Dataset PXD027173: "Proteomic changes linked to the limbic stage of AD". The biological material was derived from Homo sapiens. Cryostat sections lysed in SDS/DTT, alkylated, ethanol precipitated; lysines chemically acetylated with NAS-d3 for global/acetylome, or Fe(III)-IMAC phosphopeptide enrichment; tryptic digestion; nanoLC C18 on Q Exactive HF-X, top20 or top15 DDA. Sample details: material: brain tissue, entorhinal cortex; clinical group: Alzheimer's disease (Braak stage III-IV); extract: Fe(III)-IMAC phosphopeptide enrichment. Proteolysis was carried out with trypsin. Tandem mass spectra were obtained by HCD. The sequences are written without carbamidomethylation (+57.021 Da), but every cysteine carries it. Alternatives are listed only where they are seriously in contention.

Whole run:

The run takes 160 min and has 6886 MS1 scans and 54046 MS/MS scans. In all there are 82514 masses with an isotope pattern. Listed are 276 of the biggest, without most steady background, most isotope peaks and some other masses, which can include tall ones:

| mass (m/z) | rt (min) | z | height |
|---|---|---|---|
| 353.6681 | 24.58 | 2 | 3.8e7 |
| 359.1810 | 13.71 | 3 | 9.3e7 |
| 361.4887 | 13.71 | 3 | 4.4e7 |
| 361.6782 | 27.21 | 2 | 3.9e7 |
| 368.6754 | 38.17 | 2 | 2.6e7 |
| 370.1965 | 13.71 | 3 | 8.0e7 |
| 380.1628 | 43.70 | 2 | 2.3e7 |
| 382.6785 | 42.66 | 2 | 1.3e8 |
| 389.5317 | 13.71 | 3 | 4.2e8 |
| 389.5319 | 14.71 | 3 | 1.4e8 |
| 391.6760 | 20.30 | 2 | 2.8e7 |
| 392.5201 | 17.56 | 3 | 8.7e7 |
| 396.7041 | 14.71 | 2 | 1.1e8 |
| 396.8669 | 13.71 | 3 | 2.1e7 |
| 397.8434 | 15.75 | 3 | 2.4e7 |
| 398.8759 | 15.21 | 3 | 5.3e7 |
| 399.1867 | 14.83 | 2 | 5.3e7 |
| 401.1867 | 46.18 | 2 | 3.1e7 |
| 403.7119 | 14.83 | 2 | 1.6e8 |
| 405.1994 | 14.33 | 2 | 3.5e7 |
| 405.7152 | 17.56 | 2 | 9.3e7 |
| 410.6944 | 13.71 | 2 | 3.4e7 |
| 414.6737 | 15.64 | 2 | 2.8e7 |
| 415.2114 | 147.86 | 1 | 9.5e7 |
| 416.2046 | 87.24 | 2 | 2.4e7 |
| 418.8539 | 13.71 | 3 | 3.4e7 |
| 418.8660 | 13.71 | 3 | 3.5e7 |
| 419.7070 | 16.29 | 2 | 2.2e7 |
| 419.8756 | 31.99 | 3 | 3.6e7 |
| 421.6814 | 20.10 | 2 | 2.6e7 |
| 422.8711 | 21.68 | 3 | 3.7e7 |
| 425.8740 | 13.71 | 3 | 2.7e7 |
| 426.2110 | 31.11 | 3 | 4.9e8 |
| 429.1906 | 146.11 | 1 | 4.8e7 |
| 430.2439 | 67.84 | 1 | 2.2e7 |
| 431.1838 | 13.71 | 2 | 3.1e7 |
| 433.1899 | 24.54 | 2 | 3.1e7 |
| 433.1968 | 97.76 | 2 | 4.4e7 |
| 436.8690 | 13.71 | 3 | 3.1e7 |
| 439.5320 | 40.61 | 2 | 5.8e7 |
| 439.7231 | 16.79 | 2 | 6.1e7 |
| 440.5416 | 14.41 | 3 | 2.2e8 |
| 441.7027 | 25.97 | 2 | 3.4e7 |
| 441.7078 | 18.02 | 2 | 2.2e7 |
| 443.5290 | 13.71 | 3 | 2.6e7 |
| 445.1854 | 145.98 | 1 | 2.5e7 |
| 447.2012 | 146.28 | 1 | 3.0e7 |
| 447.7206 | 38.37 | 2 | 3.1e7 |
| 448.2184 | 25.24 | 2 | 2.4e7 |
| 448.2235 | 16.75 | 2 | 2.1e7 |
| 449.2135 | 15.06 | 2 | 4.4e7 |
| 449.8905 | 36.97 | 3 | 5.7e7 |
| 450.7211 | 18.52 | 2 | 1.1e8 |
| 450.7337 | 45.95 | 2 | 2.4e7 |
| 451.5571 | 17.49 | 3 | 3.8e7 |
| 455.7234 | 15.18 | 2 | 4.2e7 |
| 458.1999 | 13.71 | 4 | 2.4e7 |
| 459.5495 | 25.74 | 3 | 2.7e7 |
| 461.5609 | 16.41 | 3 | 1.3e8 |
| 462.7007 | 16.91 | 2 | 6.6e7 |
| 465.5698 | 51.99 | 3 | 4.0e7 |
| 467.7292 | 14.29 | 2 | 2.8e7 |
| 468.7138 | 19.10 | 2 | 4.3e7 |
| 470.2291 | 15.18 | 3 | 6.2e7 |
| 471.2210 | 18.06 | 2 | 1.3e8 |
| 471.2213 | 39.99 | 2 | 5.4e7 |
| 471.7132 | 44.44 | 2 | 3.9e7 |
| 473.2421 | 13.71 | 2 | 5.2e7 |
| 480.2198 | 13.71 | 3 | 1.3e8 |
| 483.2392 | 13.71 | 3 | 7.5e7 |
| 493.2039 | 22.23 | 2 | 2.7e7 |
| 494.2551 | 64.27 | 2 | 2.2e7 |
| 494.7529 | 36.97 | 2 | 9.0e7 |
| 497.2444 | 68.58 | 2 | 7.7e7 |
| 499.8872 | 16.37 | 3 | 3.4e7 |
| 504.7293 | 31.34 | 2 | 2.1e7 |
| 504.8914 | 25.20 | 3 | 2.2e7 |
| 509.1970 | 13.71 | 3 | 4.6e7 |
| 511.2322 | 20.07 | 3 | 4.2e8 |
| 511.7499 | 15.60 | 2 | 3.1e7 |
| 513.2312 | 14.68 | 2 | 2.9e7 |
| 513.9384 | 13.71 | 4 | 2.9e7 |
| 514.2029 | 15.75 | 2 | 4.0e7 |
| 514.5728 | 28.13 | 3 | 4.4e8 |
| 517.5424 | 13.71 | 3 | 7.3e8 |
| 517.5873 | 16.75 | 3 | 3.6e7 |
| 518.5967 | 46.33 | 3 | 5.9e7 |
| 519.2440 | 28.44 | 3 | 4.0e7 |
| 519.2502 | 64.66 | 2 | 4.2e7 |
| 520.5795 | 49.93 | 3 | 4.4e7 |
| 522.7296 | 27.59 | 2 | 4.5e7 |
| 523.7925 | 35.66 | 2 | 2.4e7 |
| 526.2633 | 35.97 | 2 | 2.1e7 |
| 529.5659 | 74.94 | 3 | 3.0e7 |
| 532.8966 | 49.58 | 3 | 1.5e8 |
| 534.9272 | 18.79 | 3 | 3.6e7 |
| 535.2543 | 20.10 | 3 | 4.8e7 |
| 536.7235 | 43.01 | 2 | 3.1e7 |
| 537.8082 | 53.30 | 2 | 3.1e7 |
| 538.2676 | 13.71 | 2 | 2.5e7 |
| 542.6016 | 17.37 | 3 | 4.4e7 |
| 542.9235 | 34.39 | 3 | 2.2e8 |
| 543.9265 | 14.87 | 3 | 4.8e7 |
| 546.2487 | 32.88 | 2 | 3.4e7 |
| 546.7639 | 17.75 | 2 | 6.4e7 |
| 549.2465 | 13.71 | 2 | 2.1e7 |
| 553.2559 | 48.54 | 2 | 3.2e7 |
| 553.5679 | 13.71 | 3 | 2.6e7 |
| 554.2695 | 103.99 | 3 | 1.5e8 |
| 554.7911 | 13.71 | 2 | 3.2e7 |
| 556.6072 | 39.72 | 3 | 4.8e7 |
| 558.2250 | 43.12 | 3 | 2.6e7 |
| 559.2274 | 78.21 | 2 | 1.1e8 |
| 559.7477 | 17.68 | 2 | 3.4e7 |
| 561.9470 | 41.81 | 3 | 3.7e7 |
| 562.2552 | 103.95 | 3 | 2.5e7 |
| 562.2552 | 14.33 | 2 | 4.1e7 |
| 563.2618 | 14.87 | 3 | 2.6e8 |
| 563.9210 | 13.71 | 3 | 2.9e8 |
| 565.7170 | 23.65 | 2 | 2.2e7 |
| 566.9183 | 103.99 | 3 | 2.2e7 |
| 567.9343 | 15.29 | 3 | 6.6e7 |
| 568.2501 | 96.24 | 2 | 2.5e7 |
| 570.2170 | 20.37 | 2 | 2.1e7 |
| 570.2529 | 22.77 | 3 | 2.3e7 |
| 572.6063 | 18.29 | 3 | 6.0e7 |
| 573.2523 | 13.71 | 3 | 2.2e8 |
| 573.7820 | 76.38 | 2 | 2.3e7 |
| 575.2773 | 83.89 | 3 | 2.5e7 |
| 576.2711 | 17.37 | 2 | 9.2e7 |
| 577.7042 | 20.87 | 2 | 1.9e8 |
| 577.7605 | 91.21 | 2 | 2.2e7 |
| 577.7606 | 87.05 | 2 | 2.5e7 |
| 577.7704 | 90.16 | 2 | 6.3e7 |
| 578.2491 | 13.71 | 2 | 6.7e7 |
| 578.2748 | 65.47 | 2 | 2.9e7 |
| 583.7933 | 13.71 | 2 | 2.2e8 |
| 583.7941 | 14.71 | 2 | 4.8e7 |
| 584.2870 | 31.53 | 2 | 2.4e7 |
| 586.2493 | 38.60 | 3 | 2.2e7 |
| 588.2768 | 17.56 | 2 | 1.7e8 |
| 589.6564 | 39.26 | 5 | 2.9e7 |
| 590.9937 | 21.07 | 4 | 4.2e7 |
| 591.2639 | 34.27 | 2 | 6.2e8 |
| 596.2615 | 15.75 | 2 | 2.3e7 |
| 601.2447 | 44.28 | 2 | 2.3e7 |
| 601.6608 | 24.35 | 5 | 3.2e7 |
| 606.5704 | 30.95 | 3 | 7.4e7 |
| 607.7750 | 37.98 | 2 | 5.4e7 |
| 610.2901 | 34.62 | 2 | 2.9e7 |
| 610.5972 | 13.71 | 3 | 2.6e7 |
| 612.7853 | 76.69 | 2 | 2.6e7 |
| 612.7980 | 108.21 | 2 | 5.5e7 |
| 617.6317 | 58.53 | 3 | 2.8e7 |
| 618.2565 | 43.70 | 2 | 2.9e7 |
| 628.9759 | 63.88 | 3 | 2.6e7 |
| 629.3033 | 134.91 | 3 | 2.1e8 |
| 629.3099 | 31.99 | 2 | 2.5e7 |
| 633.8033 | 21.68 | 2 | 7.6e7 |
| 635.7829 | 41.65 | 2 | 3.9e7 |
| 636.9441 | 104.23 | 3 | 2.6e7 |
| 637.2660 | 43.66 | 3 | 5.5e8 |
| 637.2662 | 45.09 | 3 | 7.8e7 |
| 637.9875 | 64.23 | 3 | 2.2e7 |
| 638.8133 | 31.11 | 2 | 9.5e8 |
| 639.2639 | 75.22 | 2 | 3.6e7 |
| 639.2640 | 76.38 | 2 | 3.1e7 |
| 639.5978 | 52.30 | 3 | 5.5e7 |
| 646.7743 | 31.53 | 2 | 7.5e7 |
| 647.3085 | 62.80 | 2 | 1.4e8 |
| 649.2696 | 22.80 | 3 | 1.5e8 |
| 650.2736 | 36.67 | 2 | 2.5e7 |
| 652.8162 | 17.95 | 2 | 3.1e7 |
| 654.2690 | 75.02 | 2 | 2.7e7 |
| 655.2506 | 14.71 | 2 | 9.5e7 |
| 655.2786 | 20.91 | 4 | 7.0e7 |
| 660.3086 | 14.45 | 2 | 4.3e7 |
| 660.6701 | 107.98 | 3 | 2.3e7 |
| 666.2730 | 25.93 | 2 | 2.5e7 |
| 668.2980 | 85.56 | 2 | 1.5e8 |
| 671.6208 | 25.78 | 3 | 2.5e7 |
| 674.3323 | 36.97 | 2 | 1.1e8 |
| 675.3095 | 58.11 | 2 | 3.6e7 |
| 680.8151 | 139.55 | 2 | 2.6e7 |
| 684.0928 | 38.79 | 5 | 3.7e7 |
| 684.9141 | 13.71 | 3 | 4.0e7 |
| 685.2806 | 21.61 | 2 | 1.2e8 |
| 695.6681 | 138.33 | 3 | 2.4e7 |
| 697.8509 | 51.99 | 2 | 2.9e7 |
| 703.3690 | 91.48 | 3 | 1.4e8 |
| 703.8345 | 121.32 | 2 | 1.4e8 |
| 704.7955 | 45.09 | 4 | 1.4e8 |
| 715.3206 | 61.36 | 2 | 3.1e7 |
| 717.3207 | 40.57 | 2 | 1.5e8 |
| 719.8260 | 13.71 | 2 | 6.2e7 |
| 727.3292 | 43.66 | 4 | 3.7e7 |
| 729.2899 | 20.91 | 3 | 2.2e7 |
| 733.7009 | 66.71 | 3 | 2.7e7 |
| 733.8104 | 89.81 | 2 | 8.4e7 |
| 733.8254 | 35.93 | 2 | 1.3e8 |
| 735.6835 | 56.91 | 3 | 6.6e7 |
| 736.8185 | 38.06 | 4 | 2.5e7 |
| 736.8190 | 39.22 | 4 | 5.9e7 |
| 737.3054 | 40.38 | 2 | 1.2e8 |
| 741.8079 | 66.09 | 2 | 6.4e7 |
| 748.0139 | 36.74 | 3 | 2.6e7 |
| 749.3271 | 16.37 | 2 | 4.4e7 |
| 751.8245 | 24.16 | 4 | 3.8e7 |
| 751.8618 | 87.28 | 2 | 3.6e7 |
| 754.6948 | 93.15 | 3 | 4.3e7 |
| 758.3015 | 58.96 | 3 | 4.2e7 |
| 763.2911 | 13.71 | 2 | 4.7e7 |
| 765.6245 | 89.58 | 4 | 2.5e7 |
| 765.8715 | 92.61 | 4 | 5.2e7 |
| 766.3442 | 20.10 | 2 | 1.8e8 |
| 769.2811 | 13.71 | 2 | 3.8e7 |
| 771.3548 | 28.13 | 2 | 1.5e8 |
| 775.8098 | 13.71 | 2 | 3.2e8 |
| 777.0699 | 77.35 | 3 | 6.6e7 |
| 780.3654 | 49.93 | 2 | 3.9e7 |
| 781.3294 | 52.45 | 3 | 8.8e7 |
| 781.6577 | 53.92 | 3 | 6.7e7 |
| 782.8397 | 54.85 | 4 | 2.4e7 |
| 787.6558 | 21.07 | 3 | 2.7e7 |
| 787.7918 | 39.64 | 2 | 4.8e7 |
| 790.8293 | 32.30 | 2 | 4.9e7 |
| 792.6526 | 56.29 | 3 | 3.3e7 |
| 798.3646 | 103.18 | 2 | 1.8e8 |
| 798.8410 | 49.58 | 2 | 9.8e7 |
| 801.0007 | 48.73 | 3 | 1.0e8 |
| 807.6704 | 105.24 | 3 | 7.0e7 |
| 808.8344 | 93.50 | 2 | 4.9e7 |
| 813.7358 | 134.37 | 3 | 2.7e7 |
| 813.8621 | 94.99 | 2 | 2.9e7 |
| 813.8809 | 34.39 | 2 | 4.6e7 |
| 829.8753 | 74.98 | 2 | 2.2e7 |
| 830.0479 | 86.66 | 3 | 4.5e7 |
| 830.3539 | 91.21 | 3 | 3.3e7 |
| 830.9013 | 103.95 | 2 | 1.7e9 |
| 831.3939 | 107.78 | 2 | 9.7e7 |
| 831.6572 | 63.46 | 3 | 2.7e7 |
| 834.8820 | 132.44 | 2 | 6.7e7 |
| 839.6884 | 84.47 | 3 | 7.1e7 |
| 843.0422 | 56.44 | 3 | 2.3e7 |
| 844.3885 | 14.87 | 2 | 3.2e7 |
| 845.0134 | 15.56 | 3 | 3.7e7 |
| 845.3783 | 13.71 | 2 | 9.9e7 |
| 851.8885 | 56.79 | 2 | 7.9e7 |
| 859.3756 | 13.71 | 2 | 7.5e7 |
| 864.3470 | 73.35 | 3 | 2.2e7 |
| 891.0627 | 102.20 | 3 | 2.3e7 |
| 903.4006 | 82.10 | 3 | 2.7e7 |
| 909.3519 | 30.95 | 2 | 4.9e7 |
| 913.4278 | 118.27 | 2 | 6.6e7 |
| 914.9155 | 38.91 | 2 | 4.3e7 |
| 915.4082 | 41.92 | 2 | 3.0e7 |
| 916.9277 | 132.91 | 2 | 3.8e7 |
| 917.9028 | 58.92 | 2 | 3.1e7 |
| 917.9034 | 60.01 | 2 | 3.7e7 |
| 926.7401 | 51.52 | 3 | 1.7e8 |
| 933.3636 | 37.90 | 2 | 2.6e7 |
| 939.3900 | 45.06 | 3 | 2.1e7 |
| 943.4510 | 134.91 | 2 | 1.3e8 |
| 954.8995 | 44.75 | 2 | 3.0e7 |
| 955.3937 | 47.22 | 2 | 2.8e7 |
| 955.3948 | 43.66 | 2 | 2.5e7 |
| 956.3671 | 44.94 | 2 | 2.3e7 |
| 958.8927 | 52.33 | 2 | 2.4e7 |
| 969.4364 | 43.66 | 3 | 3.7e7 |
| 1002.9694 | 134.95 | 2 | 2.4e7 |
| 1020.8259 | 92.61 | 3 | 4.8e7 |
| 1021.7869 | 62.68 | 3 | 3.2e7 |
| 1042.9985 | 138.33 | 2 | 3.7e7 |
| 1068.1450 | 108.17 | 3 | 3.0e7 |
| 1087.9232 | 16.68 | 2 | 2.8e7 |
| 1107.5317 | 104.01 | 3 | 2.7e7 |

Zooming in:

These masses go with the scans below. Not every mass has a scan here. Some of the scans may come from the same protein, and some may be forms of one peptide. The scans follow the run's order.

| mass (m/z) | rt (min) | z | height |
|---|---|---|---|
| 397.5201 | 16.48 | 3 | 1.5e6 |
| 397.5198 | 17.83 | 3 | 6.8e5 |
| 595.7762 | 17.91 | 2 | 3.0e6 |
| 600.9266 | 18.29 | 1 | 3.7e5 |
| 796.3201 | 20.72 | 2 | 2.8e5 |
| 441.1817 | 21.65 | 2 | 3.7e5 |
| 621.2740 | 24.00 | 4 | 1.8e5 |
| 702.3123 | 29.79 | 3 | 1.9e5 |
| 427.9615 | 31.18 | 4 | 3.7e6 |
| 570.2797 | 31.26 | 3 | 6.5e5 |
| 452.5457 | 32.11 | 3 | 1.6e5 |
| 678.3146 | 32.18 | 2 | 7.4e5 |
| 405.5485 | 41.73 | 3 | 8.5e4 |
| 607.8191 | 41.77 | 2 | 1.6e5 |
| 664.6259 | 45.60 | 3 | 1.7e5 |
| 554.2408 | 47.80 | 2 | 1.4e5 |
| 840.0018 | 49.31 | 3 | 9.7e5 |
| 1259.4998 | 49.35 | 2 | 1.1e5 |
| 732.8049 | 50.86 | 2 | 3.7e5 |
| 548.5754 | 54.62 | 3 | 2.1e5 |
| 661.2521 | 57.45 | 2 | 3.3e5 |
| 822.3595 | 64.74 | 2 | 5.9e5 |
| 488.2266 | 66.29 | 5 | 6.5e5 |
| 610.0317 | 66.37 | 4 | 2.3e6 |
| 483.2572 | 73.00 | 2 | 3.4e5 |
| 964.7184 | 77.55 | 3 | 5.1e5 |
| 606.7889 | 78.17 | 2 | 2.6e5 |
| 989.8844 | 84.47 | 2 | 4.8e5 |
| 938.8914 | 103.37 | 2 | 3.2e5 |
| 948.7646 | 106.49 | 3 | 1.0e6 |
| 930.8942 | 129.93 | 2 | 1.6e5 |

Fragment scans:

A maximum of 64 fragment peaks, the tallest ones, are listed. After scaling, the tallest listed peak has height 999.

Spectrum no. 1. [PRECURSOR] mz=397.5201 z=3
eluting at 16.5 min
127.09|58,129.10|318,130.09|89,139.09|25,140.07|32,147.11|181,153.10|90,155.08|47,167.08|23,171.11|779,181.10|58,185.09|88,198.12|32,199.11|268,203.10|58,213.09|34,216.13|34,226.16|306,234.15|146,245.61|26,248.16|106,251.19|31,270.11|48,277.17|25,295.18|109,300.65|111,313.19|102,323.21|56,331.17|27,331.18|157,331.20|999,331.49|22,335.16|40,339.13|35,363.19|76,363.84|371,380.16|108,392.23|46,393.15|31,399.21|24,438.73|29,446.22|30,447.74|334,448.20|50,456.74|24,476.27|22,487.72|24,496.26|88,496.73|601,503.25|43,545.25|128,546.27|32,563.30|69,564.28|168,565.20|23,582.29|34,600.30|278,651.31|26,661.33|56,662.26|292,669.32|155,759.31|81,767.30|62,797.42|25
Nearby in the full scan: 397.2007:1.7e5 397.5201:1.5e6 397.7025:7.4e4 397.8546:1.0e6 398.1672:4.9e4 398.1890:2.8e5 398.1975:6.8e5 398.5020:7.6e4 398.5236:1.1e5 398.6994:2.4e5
Fragment assignments:
internal PG-CO 127.09
y1-H2O 129.10
y1-NH3 130.09
y1 147.11
internal PG 155.08
internal PS-H2O 167.08
a2 171.11
b2-H2O 181.10
internal PS 185.09
b2 199.11
internal DP 213.09
y2-H2O 216.13
internal PK 226.16
y2 234.15
internal PGD 270.11
y6^2 300.65
y3-H2O 313.19
internal PPK 323.21
y3 331.20
y9^3 331.49
y7-H3PO4^2 335.16
y10^3 363.84
internal PKS(ph) 393.15
y8-H3PO4^2 399.21
y4 446.22
y9-H3PO4^2 447.74
y8^2 448.20
y9-H2O^2 487.72
y10-H3PO4^2 496.26
y9^2 496.73
y5 503.25
y10^2 545.25
y6-H2O 582.29
y6 600.30
internal PKS(ph)PGD 662.26
y7-H3PO4 669.32
y7 767.30
y8-H3PO4 797.42
Match: TPPKS(ph)PGDPSK - high, 99%
From: Tubulin polymerization-promoting protein (TPPP, O94811)

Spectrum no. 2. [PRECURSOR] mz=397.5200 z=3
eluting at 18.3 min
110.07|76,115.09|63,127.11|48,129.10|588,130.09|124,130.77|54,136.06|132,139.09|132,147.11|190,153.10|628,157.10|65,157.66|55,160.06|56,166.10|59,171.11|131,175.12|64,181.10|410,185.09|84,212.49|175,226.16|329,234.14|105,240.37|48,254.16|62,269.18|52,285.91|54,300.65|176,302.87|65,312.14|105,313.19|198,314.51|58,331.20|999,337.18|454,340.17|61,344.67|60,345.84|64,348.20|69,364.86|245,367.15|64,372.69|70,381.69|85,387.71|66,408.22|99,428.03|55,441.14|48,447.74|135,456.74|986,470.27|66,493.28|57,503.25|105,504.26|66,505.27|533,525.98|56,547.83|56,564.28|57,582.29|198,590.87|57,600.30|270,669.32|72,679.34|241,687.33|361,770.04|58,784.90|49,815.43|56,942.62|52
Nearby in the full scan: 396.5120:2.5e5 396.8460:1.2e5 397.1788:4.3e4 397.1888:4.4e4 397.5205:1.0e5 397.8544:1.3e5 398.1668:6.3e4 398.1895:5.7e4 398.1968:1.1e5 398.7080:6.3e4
The same precursor as scan 1, but 2 min later. A modification may sit on another residue here, which would move the fragments between the two sites. Shared peaks include scan 1's y1, y2, y3, y5, y6 and y6^2.
Fragment assignments:
y1-H2O 129.10
y1-NH3 130.09
y1 147.11
y3-H2O^2 157.10
y3^2 166.10
b2-H3PO4 181.10
internal SP 185.09
internal PK 226.16
y2 234.14
y6^2 300.65
y3-H2O 313.19
y3 331.20
y10^3 337.18
precursor-H3PO4^3 364.86
b8-H3PO4^2 381.69
y8^2 408.22
y9-H2O^2 447.74
y9^2 456.74
b5-H3PO4 493.28
y5 503.25
y10^2 505.27
y6-H2O 582.29
y6 600.30
y7-H2O 669.32
y7 687.33
y8 815.43
Match: T(ph)PPKSPGDPSK - high, 99%
From: Tubulin polymerization-promoting protein (TPPP, O94811)

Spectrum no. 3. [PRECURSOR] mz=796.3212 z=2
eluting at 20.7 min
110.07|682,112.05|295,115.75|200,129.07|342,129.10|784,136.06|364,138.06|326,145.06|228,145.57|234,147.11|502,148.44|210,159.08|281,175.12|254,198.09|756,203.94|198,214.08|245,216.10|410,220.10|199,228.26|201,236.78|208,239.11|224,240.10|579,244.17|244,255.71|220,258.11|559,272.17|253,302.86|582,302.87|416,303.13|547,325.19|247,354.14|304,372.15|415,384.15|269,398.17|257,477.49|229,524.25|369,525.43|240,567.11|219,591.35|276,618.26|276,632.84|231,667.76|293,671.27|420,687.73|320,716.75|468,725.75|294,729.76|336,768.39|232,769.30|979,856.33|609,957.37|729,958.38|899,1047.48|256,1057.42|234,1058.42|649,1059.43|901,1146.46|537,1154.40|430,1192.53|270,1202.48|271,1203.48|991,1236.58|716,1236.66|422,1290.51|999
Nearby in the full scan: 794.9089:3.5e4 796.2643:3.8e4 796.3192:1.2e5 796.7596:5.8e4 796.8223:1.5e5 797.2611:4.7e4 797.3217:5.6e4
Fragment assignments:
y1-H2O 129.10
b2 145.06
y1 147.11
b3-H2O 198.09
b3 216.10
y2 244.17
b4 303.13
b5-H2O 372.15
y10-H3PO4^2 524.25
y6 769.30
y7 856.33
y8 957.37
y10-H3PO4 1047.48
y9 1058.42
y11 1202.48
Match: GSASSGSTTSPTCS(ph)PK - fairly high, 90%; alternatively GSASSGSTTSPT(ph)CSPK - very low, 10%
These differ only in where the modification sits.
From: Sterile alpha motif domain-containing protein 14 (SAMD14, Q8IZD0)

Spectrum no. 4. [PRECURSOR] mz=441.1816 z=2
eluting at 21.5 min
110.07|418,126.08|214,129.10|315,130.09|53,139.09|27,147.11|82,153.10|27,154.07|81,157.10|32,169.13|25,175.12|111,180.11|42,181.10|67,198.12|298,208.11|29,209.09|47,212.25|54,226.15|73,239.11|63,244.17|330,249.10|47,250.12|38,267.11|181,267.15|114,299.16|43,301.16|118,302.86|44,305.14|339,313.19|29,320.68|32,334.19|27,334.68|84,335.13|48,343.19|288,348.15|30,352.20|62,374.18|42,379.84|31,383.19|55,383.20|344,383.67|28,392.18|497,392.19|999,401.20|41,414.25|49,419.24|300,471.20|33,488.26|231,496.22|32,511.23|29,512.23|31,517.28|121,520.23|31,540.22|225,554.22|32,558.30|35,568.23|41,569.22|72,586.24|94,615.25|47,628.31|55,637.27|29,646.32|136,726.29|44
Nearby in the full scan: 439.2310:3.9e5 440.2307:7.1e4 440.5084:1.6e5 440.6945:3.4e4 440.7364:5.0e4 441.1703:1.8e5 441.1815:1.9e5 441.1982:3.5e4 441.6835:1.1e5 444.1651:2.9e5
Fragment assignments:
imm H 110.07
y1-H2O 129.10
y1-NH3 130.09
y1 147.11
y2-H2O 226.15
a2 239.11
y2 244.17
b2-H2O 249.10
b2 267.11
y3-H3PO4 313.19
precursor-H3PO4^2 392.19
b4 471.20
y5-H3PO4 517.28
b5-H3PO4 540.22
y5 615.25
b6-H3PO4 637.27
y6-H3PO4 646.32
y6-H2O 726.29
Match: HEGFS(ph)PK - high, 99%
From: Sterile alpha motif domain-containing protein 14 (SAMD14, Q8IZD0)

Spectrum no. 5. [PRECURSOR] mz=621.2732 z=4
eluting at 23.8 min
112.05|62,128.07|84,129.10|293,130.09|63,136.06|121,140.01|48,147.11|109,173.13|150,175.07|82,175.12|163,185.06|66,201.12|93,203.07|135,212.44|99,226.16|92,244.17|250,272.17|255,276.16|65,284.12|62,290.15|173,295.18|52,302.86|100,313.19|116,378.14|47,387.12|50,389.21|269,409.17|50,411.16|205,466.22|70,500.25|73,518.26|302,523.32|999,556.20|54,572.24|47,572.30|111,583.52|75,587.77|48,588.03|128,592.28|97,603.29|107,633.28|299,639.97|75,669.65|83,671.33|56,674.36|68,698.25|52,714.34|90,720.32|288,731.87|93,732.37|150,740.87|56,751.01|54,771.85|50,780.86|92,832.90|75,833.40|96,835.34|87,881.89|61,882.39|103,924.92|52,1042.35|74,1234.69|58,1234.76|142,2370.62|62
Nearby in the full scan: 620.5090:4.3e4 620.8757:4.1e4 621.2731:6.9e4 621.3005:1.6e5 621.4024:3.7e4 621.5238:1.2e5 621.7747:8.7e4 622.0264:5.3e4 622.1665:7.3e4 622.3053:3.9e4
Fragment assignments:
y1 175.12
b2 226.16
y2 290.15
y3 389.21
y7-H2O^2 409.17
y4-H2O 500.25
y4 518.26
y5 633.28
b13-H3PO4^2 674.36
b13-H2O^2 714.34
y6 720.32
b14-H3PO4^2 731.87
b14-H3PO4^2+i 732.37
b14-H2O^2 771.85
b14^2 780.86
b16-H3PO4^2 832.90
b16-H3PO4^2+i 833.40
y7 835.34
b16^2 881.89
b16^2+i 882.39
Match: KPKPERPPSSS(ph)SSDSDSDEVDR - very low, 20%; alternatively KPKPERPPSS(ph)SSSDSDSDEVDR - very low, 20%; alternatively KPKPERPPS(ph)SSSSDSDSDEVDR - very low, 20%; alternatively KPKPERPPSSSS(ph)SDSDSDEVDR - very low, 20%
These differ only in where the modification sits.
From: Hepatoma-derived growth factor-related protein 2 (HDGFL2, Q7Z4V5), if the peptide is right

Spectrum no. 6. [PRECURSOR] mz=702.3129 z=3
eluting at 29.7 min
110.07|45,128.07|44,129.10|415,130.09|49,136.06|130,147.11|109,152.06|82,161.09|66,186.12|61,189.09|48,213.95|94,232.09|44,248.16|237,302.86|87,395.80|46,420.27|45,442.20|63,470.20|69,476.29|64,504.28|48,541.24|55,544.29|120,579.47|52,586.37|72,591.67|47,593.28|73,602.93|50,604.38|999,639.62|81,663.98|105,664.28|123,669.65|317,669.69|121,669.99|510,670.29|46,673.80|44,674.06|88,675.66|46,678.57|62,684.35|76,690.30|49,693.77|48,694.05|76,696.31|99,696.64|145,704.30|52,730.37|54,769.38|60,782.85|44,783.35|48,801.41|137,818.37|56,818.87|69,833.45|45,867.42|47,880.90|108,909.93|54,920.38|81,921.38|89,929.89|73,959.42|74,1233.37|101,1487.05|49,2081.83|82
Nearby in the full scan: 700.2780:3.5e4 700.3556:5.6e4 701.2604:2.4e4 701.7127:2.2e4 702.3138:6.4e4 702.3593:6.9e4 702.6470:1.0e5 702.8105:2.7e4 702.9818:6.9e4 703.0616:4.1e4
Fragment assignments:
imm H 110.07
y1-H2O 129.10
y1-NH3 130.09
y1 147.11
a2 161.09
b2 189.09
y2 248.16
a5 442.20
b5 470.20
b6 541.24
y11-H3PO4^2 544.29
y11^2 593.28
y18^3 639.62
precursor-H3PO4^3 669.65
precursor-H3PO4^3+i 669.99
b14-H3PO4^2 673.80
precursor-H2O^3 696.31
precursor-NH3^3 696.64
b7 704.30
y7-H3PO4 730.37
y15-H3PO4^2 769.38
y14^2 782.85
y14^2+i 783.35
y8-H3PO4 801.41
y15^2 818.37
y15^2+i 818.87
y18-H3PO4^2 909.93
b9 920.38
b9+i 921.38
Match: STSGHAYTDTGKAS(ph)GNLETK - high, 98%
From: Non-selective voltage-gated ion channel VDAC3 (VDAC3, Q9Y277)

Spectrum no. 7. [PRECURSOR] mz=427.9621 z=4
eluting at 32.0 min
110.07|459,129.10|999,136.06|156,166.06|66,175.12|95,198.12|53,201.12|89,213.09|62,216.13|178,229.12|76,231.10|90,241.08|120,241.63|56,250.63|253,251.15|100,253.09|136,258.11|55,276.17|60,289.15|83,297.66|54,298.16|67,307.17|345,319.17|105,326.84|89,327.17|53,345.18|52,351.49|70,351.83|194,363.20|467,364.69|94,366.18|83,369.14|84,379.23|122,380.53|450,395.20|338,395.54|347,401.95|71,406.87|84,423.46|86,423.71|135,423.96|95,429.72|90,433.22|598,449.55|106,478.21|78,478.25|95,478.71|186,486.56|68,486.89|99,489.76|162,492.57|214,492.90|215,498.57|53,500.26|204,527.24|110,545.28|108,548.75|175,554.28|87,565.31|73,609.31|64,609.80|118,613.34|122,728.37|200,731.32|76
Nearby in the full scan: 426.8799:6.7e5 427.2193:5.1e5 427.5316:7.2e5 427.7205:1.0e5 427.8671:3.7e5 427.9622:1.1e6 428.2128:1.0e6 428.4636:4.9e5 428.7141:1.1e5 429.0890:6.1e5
Fragment assignments:
imm H 110.07
y1 175.12
b2-H2O 198.12
internal DI-CO 201.12
b2 216.13
internal DI 229.12
y4-H2O^2 241.63
y4^2 250.63
internal LH 251.15
internal HD 253.09
internal EQ 258.11
y2 276.17
y7^3 289.15
y5^2 307.17
y8^3 326.84
b3-H2O 327.17
b3 345.18
y3 363.20
y6^2 364.69
internal LHD 366.18
precursor-H2O^4 423.46
precursor-NH3^4 423.71
precursor-NH3^4+i 423.96
y7^2 433.22
b11^3 449.55
y8^2 489.76
y12^3 498.57
y4 500.26
y9-H2O^2 545.28
b9^2 548.75
y9^2 554.28
y10-H2O^2 609.31
y10-NH3^2 609.80
y5 613.34
y6 728.37
b6 731.32
Match: SKEEQELHDIHSTR - high, 99%
From: Neuronal membrane glycoprotein M6-a (GPM6A, P51674)

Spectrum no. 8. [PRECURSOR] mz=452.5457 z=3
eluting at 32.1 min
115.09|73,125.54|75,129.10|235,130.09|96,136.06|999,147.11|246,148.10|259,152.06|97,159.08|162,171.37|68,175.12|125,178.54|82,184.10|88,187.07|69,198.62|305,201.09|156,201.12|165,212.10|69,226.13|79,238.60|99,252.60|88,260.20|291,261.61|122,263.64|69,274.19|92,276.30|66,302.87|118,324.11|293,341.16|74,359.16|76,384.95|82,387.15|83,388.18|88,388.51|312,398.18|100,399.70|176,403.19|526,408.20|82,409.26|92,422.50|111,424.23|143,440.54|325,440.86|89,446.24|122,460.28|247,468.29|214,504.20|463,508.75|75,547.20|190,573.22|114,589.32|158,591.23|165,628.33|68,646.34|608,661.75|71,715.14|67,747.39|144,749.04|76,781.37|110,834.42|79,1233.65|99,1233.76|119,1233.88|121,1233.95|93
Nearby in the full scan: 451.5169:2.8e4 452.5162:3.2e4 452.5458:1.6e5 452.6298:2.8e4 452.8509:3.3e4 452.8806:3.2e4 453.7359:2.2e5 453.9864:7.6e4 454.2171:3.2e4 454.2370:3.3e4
Fragment assignments:
y1-H2O 129.10
y1-NH3 130.09
y1 147.11
b2-H3PO4 226.13
b4-H2O^2 252.60
y2 260.20
b4^2 261.61
b2 324.11
internal TGEA 359.16
internal GEAE 387.15
b4-H3PO4 424.23
y4 460.28
b4-H2O 504.20
y5 589.32
b5-H2O 591.23
y6-H2O 628.33
y6 646.34
y7 747.39
y8 834.42
Match: RS(ph)PTSTGEAELK - high, 99%
From: MAP/microtubule affinity-regulating kinase 4 (MARK4, Q96L34)

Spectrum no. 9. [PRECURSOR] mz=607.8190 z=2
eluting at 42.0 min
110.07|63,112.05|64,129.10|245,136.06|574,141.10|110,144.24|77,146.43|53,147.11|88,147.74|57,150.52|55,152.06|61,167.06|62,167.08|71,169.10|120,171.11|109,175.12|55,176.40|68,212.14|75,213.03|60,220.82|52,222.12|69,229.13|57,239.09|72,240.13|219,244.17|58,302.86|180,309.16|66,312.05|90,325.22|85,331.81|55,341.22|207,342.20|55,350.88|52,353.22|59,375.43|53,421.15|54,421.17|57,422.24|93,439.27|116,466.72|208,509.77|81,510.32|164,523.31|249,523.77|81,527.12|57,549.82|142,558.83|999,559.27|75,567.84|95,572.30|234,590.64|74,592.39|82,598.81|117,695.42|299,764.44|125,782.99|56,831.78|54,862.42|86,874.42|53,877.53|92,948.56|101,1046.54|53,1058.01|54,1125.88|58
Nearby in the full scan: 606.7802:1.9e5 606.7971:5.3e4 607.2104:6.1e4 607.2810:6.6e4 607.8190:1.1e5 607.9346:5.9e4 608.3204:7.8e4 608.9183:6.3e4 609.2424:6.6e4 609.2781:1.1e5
Fragment assignments:
y1-H2O 129.10
a2 141.10
y1 147.11
b2 169.10
a3 212.14
b3-H2O 222.12
b3 240.13
y2 244.17
a4 325.22
y3 341.22
b4 353.22
b5-H3PO4 422.24
y8-H3PO4^2 439.27
y10-H3PO4^2 523.31
y9^2 523.77
precursor-H3PO4^2 558.83
y10^2 572.30
precursor-H2O^2 598.81
y6 695.42
y7-H3PO4 764.44
y7 862.42
b8 874.42
y8-H3PO4 877.53
y9-H3PO4 948.56
y9 1046.54
Match: APALS(ph)PTRPPK - high, 99%
From: Isoform 3 of Sorbin and SH3 domain-containing protein 2 (SORBS2, O94875-3) (or a close relative)

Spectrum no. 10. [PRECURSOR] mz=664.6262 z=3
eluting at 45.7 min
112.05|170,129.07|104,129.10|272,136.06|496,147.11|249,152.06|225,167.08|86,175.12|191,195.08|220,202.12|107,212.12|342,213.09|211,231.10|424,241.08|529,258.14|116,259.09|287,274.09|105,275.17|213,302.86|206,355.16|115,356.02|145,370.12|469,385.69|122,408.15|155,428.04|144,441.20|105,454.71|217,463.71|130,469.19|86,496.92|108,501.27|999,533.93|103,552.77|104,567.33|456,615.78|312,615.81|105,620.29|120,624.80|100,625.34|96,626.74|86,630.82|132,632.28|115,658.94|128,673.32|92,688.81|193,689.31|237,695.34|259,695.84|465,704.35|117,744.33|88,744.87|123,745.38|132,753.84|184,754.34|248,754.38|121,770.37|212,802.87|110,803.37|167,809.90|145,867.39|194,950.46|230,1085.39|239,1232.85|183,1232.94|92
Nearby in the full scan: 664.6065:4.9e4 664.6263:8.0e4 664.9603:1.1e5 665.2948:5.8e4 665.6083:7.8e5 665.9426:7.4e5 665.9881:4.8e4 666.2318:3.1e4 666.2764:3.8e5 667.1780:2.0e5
Fragment assignments:
y1-H2O 129.10
y1 147.11
internal DP 213.09
a2 231.10
b2-H2O 241.08
y2-NH3 258.14
b2 259.09
y2 275.17
internal PEQ 355.16
b3-H2O 370.12
y7^2 385.69
y9-H3PO4^2 463.71
b4-H2O 469.19
y4 501.27
y6 673.32
y12^2 688.81
y12^2+i 689.31
y13-H3PO4^2 704.35
y13-H2O^2 744.33
b6-H2O 754.34
y7 770.37
y14^2 802.87
y14^2+i 803.37
y15^2 867.39
b8-H2O 950.46
Match: EEEVERPVS(ph)SPGDPEQK - medium, 65%; alternatively EEEVERPVSS(ph)PGDPEQK - very low, 30%
These differ only in where the modification sits.
From: Zinc finger ZZ-type and EF-hand domain-containing protein 1 (ZZEF1, O43149)

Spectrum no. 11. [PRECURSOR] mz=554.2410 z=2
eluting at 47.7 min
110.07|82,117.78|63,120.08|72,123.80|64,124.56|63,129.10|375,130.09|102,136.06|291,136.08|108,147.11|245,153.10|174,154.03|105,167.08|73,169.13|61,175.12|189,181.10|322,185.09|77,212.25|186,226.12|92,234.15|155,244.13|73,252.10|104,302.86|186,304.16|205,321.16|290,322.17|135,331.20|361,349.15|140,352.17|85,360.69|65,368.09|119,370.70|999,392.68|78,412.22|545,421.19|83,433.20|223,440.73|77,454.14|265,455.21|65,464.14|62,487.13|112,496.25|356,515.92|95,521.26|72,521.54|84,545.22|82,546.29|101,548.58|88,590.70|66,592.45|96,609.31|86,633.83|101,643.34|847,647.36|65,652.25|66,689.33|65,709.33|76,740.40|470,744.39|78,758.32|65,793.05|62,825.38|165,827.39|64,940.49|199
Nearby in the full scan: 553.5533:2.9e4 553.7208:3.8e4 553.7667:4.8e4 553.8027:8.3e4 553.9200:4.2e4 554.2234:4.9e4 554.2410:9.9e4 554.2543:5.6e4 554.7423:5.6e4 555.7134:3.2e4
Fragment assignments:
y1 175.12
y2 304.16
y5^2 322.17
b3 368.09
y6^2 370.70
y7-H3PO4^2 412.22
y3 433.20
y8-H3PO4^2 440.73
y4 546.29
y5 643.34
y6 740.40
Match: EGT(ph)PPIEER - high, 99%
From: P antigen family member 4 (PAGE4, O60829)

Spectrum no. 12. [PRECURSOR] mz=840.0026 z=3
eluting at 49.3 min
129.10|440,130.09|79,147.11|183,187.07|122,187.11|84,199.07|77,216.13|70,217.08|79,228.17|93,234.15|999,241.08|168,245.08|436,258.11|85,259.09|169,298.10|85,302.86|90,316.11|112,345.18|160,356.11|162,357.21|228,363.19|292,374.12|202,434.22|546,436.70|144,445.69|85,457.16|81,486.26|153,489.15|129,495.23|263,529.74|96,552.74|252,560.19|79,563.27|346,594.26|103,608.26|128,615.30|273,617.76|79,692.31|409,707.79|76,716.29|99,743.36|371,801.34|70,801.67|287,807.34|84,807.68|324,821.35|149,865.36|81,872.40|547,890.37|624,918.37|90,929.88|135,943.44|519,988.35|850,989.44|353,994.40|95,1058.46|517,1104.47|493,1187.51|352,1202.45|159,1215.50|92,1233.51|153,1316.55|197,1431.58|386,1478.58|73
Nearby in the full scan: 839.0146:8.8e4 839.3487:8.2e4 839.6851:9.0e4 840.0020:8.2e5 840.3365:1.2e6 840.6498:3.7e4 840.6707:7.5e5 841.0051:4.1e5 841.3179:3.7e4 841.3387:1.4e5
Fragment assignments:
y1-H2O 129.10
y1-NH3 130.09
y1 147.11
internal AD 187.07
internal ES-H2O 199.07
y2-H2O 216.13
internal ES 217.08
b2 228.17
y2 234.15
internal EE-H2O 241.08
internal DE 245.08
internal EQ 258.11
internal EE 259.09
internal EAD-H2O 298.10
internal EAD 316.11
y3-H2O 345.18
internal DEE-H2O 356.11
b3 357.21
y3 363.19
internal DEE 374.12
y4 434.22
b7^2 436.70
y8-H3PO4^2 445.69
b4 486.26
internal DEED 489.15
y9-H3PO4^2 495.23
b9^2 529.74
y10-H3PO4^2 552.74
y5 563.27
b10^2 594.26
b5 615.30
y6 692.31
b12-NH3^2 707.79
b12^2 716.29
b6 743.36
precursor-H3PO4^3 807.34
y7 821.35
b7 872.40
y8-H3PO4 890.37
b8 943.44
y8 988.35
y9-H3PO4 989.44
b9 1058.46
y10-H3PO4 1104.47
b10 1187.51
y10 1202.45
y11-H3PO4 1233.51
b11 1316.55
b12 1431.58
Match: KVEEEQEADEEDVS(ph)EEEAESK - high, 99%
From: Thioredoxin-related transmembrane protein 1 (TMX1, Q9H3N1)

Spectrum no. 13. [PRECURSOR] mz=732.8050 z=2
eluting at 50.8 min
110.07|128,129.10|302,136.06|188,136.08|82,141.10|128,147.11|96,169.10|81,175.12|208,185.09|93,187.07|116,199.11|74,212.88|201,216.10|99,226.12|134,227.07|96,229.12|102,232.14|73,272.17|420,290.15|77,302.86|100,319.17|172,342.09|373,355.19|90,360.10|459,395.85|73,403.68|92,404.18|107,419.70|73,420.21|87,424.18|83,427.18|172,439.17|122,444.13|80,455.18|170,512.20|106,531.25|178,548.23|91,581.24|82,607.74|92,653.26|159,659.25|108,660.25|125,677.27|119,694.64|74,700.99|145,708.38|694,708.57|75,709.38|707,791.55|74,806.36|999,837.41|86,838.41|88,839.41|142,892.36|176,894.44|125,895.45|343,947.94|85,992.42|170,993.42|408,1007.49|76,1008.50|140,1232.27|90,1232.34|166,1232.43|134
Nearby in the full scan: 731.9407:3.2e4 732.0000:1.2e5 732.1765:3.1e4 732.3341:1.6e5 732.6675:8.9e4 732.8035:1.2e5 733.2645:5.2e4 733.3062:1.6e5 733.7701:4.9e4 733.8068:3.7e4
Fragment assignments:
y1 175.12
b2-H2O 227.07
y2 272.17
b3-H2O 342.09
b3 360.10
y7^2 403.68
y3 439.17
b4-H2O 455.18
b5-H2O 512.20
y5 581.24
b6 659.25
y7-H3PO4 708.38
y7 806.36
y8-H3PO4 837.41
y9-H3PO4 894.44
y9 992.42
Match: EDDLGEPQAAS(ph)PR - high, 99%
From: G protein-regulated inducer of neurite outgrowth 3 (GPRIN3, Q6ZVF9)

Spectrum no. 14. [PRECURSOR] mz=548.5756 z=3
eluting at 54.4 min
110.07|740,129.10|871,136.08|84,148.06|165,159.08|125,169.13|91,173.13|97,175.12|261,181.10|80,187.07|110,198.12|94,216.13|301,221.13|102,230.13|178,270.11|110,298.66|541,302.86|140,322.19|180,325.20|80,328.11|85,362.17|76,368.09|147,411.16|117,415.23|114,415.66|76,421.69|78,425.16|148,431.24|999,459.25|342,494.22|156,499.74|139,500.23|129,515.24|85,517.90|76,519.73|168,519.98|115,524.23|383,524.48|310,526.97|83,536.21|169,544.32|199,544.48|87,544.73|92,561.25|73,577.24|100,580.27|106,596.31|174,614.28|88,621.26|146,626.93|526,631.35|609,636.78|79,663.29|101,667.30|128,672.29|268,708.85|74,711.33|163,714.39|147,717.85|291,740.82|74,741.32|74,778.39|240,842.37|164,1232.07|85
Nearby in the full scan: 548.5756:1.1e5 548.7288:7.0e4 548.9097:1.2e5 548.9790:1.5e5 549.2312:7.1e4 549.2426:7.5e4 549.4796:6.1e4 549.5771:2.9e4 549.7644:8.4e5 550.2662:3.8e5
Fragment assignments:
a2 159.08
y1 175.12
b2 187.07
b3-H3PO4 270.11
b3 368.09
y4 431.24
y5 544.32
b6-H3PO4 580.27
y6 631.35
b7-H3PO4 667.30
y7-CH4SO 714.39
y7 778.39
Match: GET(ph)PVNSTM(ox)SIGQAR - high, 98%
From: Guanine nucleotide-binding protein G(I)/G(S)/G(O) subunit gamma-3 (GNG3, P63215)

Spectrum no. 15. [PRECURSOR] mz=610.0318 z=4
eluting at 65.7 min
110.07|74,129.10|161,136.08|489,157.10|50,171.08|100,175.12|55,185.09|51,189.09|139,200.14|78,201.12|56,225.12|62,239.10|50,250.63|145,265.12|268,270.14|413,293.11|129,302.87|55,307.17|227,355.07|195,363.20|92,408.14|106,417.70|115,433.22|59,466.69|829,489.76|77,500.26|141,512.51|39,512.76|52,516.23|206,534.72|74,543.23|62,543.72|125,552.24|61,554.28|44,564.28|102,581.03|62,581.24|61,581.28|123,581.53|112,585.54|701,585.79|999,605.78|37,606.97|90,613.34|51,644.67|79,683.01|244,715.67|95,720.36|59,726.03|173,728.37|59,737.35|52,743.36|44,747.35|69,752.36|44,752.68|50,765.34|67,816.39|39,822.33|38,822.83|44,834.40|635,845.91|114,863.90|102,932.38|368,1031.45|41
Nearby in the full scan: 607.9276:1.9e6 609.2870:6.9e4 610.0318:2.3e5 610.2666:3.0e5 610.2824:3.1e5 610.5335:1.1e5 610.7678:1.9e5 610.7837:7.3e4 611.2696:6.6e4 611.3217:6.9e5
Compared with scan 7, the neutral mass is about 728.28 Da heavier. Recurring here: scan 7's y4, y4^2, y5, y5^2, y6, y7^2, y8^2 and y9^2.
Fragment assignments:
imm H 110.07
imm Y 136.08
y1 175.12
y4^2 250.63
a2 265.12
b2 293.11
y5^2 307.17
y3 363.20
b3 408.14
y7^2 433.22
y8^2 489.76
y4 500.26
y9^2 554.28
precursor-H3PO4^4 585.54
precursor-H3PO4^4+i 585.79
precursor-NH3^4 605.78
y5 613.34
y17^3 715.67
y6 728.37
y12^2 747.35
y14-H3PO4^2 845.91
b14-H3PO4^2 863.90
Match: YEDIKS(ph)KEEQELHDIHSTR - high, 99%
From: Neuronal membrane glycoprotein M6-a (GPM6A, P51674)

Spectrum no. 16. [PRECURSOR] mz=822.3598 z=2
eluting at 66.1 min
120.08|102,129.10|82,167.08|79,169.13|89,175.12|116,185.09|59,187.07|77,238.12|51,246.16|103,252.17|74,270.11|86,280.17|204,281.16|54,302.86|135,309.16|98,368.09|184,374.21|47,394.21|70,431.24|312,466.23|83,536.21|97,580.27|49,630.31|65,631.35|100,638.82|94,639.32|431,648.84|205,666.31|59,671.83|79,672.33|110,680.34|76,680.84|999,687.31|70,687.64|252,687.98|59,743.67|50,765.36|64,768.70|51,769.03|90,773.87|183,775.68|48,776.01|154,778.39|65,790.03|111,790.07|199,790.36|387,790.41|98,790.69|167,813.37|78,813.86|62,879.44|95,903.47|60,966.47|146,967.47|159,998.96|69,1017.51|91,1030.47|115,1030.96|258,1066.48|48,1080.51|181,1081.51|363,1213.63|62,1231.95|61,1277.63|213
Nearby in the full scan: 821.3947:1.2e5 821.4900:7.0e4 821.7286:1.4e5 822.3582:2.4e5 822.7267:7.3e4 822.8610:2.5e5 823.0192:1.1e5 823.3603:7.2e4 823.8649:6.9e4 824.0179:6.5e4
Same neutral mass as scan 14, in a different charge state, but 12 min later. The peaks in common include scan 14's b2, b3, y1, y4, y6 and y7.
Fragment assignments:
y1 175.12
b2 187.07
y2 246.16
b3-H3PO4 270.11
b3 368.09
y3 374.21
y4 431.24
b5-H3PO4 466.23
b6-H3PO4 580.27
y6 631.35
y12^2 638.82
y13-H3PO4^2 680.34
y7 778.39
precursor-CH4SO^2 790.36
y8 879.44
y9 966.47
y9+i 967.47
y10 1080.51
Match: GET(ph)PVNSTM(ox)SIGQAR - high, 99%
From: Guanine nucleotide-binding protein G(I)/G(S)/G(O) subunit gamma-3 (GNG3, P63215)

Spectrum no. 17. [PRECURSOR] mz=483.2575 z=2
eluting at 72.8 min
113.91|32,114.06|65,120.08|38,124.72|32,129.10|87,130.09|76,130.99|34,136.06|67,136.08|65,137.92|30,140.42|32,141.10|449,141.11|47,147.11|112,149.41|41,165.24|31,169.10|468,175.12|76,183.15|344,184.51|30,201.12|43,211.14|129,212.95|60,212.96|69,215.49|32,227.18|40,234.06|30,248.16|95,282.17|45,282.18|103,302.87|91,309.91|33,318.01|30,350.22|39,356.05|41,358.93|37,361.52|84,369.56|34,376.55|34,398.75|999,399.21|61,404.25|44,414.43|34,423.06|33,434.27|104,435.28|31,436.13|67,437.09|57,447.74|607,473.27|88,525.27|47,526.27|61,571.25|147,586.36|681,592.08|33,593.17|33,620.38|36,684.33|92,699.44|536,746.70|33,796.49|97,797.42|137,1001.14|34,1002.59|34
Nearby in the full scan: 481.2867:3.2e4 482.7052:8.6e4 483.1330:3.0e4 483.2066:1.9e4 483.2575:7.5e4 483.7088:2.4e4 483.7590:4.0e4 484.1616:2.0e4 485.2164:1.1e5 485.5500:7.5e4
Fragment assignments:
y1-H2O 129.10
y1-NH3 130.09
a2 141.10
y1 147.11
b2 169.10
internal PI-CO 183.15
internal VT 201.12
internal PI 211.14
internal II 227.18
y2 248.16
b3 282.18
y7-H3PO4^2 350.22
y8-H3PO4^2 398.75
y7^2 399.21
y4 404.25
precursor-H3PO4^2 434.27
y8^2 447.74
y5-H3PO4 473.27
y5 571.25
y6-H3PO4 586.36
b7-H3PO4 620.38
y6 684.33
y7-H3PO4 699.44
y8-H3PO4 796.49
y7 797.42
Match: APIIS(ph)GVTK - high, 99%
From: Tubulin polymerization-promoting protein (TPPP, O94811)

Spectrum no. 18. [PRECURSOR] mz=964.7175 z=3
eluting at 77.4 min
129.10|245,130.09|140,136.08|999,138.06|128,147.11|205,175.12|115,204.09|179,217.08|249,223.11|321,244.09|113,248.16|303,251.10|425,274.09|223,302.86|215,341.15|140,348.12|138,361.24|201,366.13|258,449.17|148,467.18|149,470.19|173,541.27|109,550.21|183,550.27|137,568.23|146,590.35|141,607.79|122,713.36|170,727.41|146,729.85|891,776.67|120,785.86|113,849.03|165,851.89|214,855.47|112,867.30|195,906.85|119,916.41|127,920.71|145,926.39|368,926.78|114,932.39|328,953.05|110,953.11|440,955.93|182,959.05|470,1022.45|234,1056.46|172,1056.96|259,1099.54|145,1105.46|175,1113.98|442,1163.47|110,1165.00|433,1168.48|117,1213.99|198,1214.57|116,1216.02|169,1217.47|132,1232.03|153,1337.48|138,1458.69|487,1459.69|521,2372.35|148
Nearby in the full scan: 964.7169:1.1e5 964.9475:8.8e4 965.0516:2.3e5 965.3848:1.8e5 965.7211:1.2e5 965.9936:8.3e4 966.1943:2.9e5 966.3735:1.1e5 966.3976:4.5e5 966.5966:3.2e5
Fragment assignments:
y1-H2O 129.10
y1-NH3 130.09
imm Y 136.08
y1 147.11
internal DT 217.08
a2 223.11
internal EN 244.09
y2 248.16
b2 251.10
internal PEN 341.15
b3-H2O 348.12
y3 361.24
b3 366.13
b4-H2O 449.17
b4 467.18
internal PENE 470.19
y9-H2O^2 541.27
b5-H2O 550.21
y9^2 550.27
b5 568.23
y5 590.35
y10^2 607.79
y6 727.41
y12^2 729.85
y7 855.47
b8-H3PO4 867.30
y16-NH3^2 955.93
precursor-NH3^3 959.05
y18-H3PO4^2 1056.46
y18-H3PO4^2+i 1056.96
y9 1099.54
y19-H3PO4^2 1113.98
y10 1214.57
b21-H3PO4^2 1217.47
y12 1458.69
y12+i 1459.69
Match: YSDTTDS(ph)DPENEPFDEDQHTQITK - high, 99%
From: Phosphatidylinositol 3,4,5-trisphosphate 3-phosphatase and dual-specificity protein phosphatase PTEN (PTEN, P60484)

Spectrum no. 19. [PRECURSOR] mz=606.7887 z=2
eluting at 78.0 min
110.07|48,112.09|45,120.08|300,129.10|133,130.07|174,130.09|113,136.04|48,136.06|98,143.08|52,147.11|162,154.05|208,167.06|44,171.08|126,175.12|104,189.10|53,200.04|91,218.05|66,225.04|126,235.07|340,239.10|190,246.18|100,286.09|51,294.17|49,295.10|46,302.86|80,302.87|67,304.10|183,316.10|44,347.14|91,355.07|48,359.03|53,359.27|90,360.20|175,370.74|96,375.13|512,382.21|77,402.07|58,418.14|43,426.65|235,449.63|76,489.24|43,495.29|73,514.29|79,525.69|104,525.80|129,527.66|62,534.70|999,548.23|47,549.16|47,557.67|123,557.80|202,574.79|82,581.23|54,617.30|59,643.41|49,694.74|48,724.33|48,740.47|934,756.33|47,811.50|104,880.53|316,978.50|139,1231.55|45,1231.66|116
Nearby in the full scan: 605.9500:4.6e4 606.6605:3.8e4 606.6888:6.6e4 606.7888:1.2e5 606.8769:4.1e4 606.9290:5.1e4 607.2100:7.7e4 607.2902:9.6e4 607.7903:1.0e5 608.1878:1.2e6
Fragment assignments:
y1-H2O 129.10
y1-NH3 130.09
y1 147.11
b2-CH4SO 171.08
b2 235.07
y2 246.18
b3-H3PO4 304.10
y3 359.27
y7^2 370.74
b4-H3PO4 375.13
internal PGNL 382.21
b3 402.07
internal PGNLL 495.29
y10-H3PO4^2 514.29
precursor-H3PO4^2 557.80
precursor-CH4SO^2 574.79
y6 643.41
y7 740.47
b8-H3PO4 756.33
y8 811.50
y9-H3PO4 880.53
y9 978.50
Match: SM(ox)S(ph)APGNLLVK - high, 99%
From: Calcium/calmodulin-dependent protein kinase kinase 1 (CAMKK1, Q8N5S9)

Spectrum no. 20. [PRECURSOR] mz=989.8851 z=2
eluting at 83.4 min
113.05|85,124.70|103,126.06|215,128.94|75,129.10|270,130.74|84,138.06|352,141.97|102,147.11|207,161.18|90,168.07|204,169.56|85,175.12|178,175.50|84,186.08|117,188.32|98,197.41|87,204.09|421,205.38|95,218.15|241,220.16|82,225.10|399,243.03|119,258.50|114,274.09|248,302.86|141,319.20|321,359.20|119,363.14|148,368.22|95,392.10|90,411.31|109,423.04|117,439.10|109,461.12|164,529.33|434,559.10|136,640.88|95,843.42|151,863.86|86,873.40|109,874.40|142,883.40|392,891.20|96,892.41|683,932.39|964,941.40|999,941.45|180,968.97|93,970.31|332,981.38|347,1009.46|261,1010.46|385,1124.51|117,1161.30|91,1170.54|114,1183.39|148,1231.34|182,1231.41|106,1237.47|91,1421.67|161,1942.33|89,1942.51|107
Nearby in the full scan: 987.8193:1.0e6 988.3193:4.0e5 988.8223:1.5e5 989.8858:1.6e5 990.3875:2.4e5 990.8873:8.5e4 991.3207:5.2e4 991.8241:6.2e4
Fragment assignments: no ion series assigned
Match: no peptide assigned

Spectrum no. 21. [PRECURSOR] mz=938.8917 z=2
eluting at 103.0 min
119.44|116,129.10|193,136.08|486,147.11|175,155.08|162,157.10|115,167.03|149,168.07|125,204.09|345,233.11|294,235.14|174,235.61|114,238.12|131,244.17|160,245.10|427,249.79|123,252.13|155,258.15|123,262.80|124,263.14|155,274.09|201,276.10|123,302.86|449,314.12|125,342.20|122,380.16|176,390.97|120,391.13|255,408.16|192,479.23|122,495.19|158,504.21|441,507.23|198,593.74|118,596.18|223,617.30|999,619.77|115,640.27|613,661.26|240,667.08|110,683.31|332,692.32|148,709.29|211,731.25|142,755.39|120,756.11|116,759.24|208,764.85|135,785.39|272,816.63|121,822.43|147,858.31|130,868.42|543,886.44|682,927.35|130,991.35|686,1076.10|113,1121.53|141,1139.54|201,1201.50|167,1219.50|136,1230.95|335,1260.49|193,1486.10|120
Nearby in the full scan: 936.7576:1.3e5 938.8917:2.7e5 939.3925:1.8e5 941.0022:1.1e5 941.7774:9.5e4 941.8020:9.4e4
Fragment assignments:
imm Y 136.08
y2 233.11
b3 342.20
internal DQM(ox) 391.13
internal PM(ox)Y 408.16
internal LDQM(ox) 504.21
internal PM(ox)YV 507.23
internal PSS(ph)PM(ox) 596.18
b5 617.30
y5 640.27
y6-H3PO4 709.29
internal PSS(ph)PM(ox)Y 759.24
b7 785.39
b8-CH4SO 822.43
b8-H2O 868.42
b8 886.44
y8-CH4SO 927.35
y8 991.35
b11-H3PO4 1139.54
b11-H2O 1219.50
y11 1260.49
Match: ILDQM(ox)PATPSS(ph)PM(ox)YVD - medium, 80%; alternatively ILDQM(ox)PATPS(ph)SPM(ox)YVD - very low, 10%
These differ only in where the modification sits.
From: Dual specificity mitogen-activated protein kinase kinase 4 (MAP2K4, P45985)

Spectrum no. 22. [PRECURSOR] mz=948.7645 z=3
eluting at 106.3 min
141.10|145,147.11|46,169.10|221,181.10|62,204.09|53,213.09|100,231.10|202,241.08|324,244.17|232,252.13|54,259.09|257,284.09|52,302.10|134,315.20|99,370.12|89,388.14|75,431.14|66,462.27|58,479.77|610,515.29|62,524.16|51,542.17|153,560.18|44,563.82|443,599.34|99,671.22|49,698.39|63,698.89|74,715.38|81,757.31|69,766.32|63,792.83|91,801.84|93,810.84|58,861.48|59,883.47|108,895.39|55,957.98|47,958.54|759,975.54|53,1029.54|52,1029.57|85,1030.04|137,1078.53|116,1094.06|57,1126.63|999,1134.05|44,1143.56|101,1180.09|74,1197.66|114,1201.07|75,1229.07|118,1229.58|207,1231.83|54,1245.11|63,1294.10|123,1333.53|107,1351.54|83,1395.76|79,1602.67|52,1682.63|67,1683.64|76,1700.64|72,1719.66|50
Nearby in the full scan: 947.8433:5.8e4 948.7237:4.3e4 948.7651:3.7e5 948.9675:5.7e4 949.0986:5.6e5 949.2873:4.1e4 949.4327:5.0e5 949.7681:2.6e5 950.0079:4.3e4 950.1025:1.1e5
Fragment assignments:
internal AP-CO 141.10
y1 147.11
internal AP 169.10
a2 231.10
b2-H2O 241.08
y2 244.17
b2 259.09
internal EGD-H2O 284.09
internal EGD 302.10
y3 315.20
b3-H2O 370.12
b3 388.14
internal EEGD 431.14
y4 462.27
y9^2 479.77
y10^2 515.29
b5-H2O 542.17
b5 560.18
y11^2 563.82
y12^2 599.34
b6-H2O 671.22
y14^2 698.39
y14^2+i 698.89
b16-H3PO4^2 810.84
y8 861.48
y9 958.54
y21-H3PO4^2 1029.54
y10 1029.57
y21^2 1078.53
y22-H3PO4^2 1094.06
y11 1126.63
y22-H2O^2 1134.05
y24-H3PO4^2 1180.09
y12 1197.66
y24^2 1229.07
y24^2+i 1229.58
b13-H3PO4 1351.54
y14 1395.76
b16-H2O 1700.64
Match: EEEGDEGGQTHLS(ph)PTAPAPSAQLFAPK - fairly high, 85%; alternatively EEEGDEGGQT(ph)HLSPTAPAPSAQLFAPK - very low, 10%
These differ only in where the modification sits.
From: Myotubularin-related protein 5 (SBF1, O95248)

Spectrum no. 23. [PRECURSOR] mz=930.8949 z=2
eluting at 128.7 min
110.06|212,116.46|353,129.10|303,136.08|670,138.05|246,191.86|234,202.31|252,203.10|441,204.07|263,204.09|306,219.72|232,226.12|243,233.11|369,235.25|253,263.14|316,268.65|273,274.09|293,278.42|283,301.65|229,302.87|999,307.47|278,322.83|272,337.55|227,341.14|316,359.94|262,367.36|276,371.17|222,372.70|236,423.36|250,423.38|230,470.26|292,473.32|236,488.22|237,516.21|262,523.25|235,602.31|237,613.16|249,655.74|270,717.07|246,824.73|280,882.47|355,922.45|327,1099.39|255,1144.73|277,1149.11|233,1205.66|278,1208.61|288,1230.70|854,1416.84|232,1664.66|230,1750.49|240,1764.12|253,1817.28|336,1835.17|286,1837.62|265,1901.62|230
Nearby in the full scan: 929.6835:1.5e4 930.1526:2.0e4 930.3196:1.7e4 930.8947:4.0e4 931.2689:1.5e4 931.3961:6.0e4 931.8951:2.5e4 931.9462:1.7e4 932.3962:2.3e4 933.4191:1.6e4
Fragment assignments:
imm Y 136.08
y2 233.11
b4 470.26
Match: ILDQMPAT(ph)PSSPM(ox)YVD - very low, 20%; alternatively ILDQM(ox)PAT(ph)PSSPMYVD - very low, 20%; alternatively ILDQM(ox)PATPSS(ph)PMYVD - very low, 10%; alternatively ILDQM(ox)PATPS(ph)SPMYVD - very low, 10%
These differ only in where the modification sits.
From: Dual specificity mitogen-activated protein kinase kinase 4 (MAP2K4, P45985), if the peptide is right

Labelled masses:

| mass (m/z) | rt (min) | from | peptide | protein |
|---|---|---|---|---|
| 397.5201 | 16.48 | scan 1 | TPPKS(ph)PGDPSK | TPPP |
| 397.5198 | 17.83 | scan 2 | T(ph)PPKSPGDPSK | TPPP |
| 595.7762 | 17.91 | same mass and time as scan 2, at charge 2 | T(ph)PPKSPGDPSK | TPPP |
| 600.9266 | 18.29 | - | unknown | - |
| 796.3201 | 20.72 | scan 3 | GSASSGSTTSPTCS(ph)PK (site uncertain) | SAMD14 |
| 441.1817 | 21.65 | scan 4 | HEGFS(ph)PK | SAMD14 |
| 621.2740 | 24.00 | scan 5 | KPKPERPPSSS(ph)SSDSDSDEVDR (only a guess) | HDGFL2, if the peptide is right |
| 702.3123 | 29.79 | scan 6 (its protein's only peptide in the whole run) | STSGHAYTDTGKAS(ph)GNLETK | VDAC3 (rests on one peptide) |
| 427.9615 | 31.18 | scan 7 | SKEEQELHDIHSTR | GPM6A |
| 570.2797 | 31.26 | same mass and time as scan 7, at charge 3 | SKEEQELHDIHSTR | GPM6A |
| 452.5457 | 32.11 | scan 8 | RS(ph)PTSTGEAELK | MARK4 |
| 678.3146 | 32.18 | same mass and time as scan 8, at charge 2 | RS(ph)PTSTGEAELK | MARK4 |
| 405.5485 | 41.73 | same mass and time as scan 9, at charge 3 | APALS(ph)PTRPPK | SORBS2 (or a close relative) |
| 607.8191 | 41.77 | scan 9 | APALS(ph)PTRPPK | SORBS2 (or a close relative) |
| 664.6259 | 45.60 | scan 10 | EEEVERPVS(ph)SPGDPEQK (site uncertain) | ZZEF1 |
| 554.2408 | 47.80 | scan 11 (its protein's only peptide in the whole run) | EGT(ph)PPIEER | PAGE4 (rests on one peptide) |
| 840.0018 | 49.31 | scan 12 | KVEEEQEADEEDVS(ph)EEEAESK | TMX1 |
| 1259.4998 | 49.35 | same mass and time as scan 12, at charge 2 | KVEEEQEADEEDVS(ph)EEEAESK | TMX1 |
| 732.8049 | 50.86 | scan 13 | EDDLGEPQAAS(ph)PR | GPRIN3 |
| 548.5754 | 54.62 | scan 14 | GET(ph)PVNSTM(ox)SIGQAR | GNG3 |
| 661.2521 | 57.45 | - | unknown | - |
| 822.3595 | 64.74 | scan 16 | GET(ph)PVNSTM(ox)SIGQAR | GNG3 |
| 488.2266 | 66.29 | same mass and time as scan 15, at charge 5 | YEDIKS(ph)KEEQELHDIHSTR | GPM6A |
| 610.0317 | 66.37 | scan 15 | YEDIKS(ph)KEEQELHDIHSTR | GPM6A |
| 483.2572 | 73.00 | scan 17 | APIIS(ph)GVTK | TPPP |
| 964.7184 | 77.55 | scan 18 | YSDTTDS(ph)DPENEPFDEDQHTQITK | PTEN |
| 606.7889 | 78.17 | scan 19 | SM(ox)S(ph)APGNLLVK | CAMKK1 |
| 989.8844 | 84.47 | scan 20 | unknown | - |
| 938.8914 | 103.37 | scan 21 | ILDQM(ox)PATPSS(ph)PM(ox)YVD (site uncertain) | MAP2K4 |
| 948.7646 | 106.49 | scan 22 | EEEGDEGGQTHLS(ph)PTAPAPSAQLFAPK (site uncertain) | SBF1 |
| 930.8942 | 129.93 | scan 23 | ILDQMPAT(ph)PSSPM(ox)YVD (only a guess) | MAP2K4, if the peptide is right |

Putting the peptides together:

- Scans 1, 2 and 17: 2 peptides of Tubulin polymerization-promoting protein (TPPP, O94811). These scans cover residues 14-24 and 148-156 of its 219 residues.
- Scans 3 and 4: 2 peptides of Sterile alpha motif domain-containing protein 14 (SAMD14, Q8IZD0). These scans cover residues 247-269 of its 417 residues.
- Scans 7 and 15: 2 peptides of Neuronal membrane glycoprotein M6-a (GPM6A, P51674). These scans cover residues 251-269 of its 278 residues.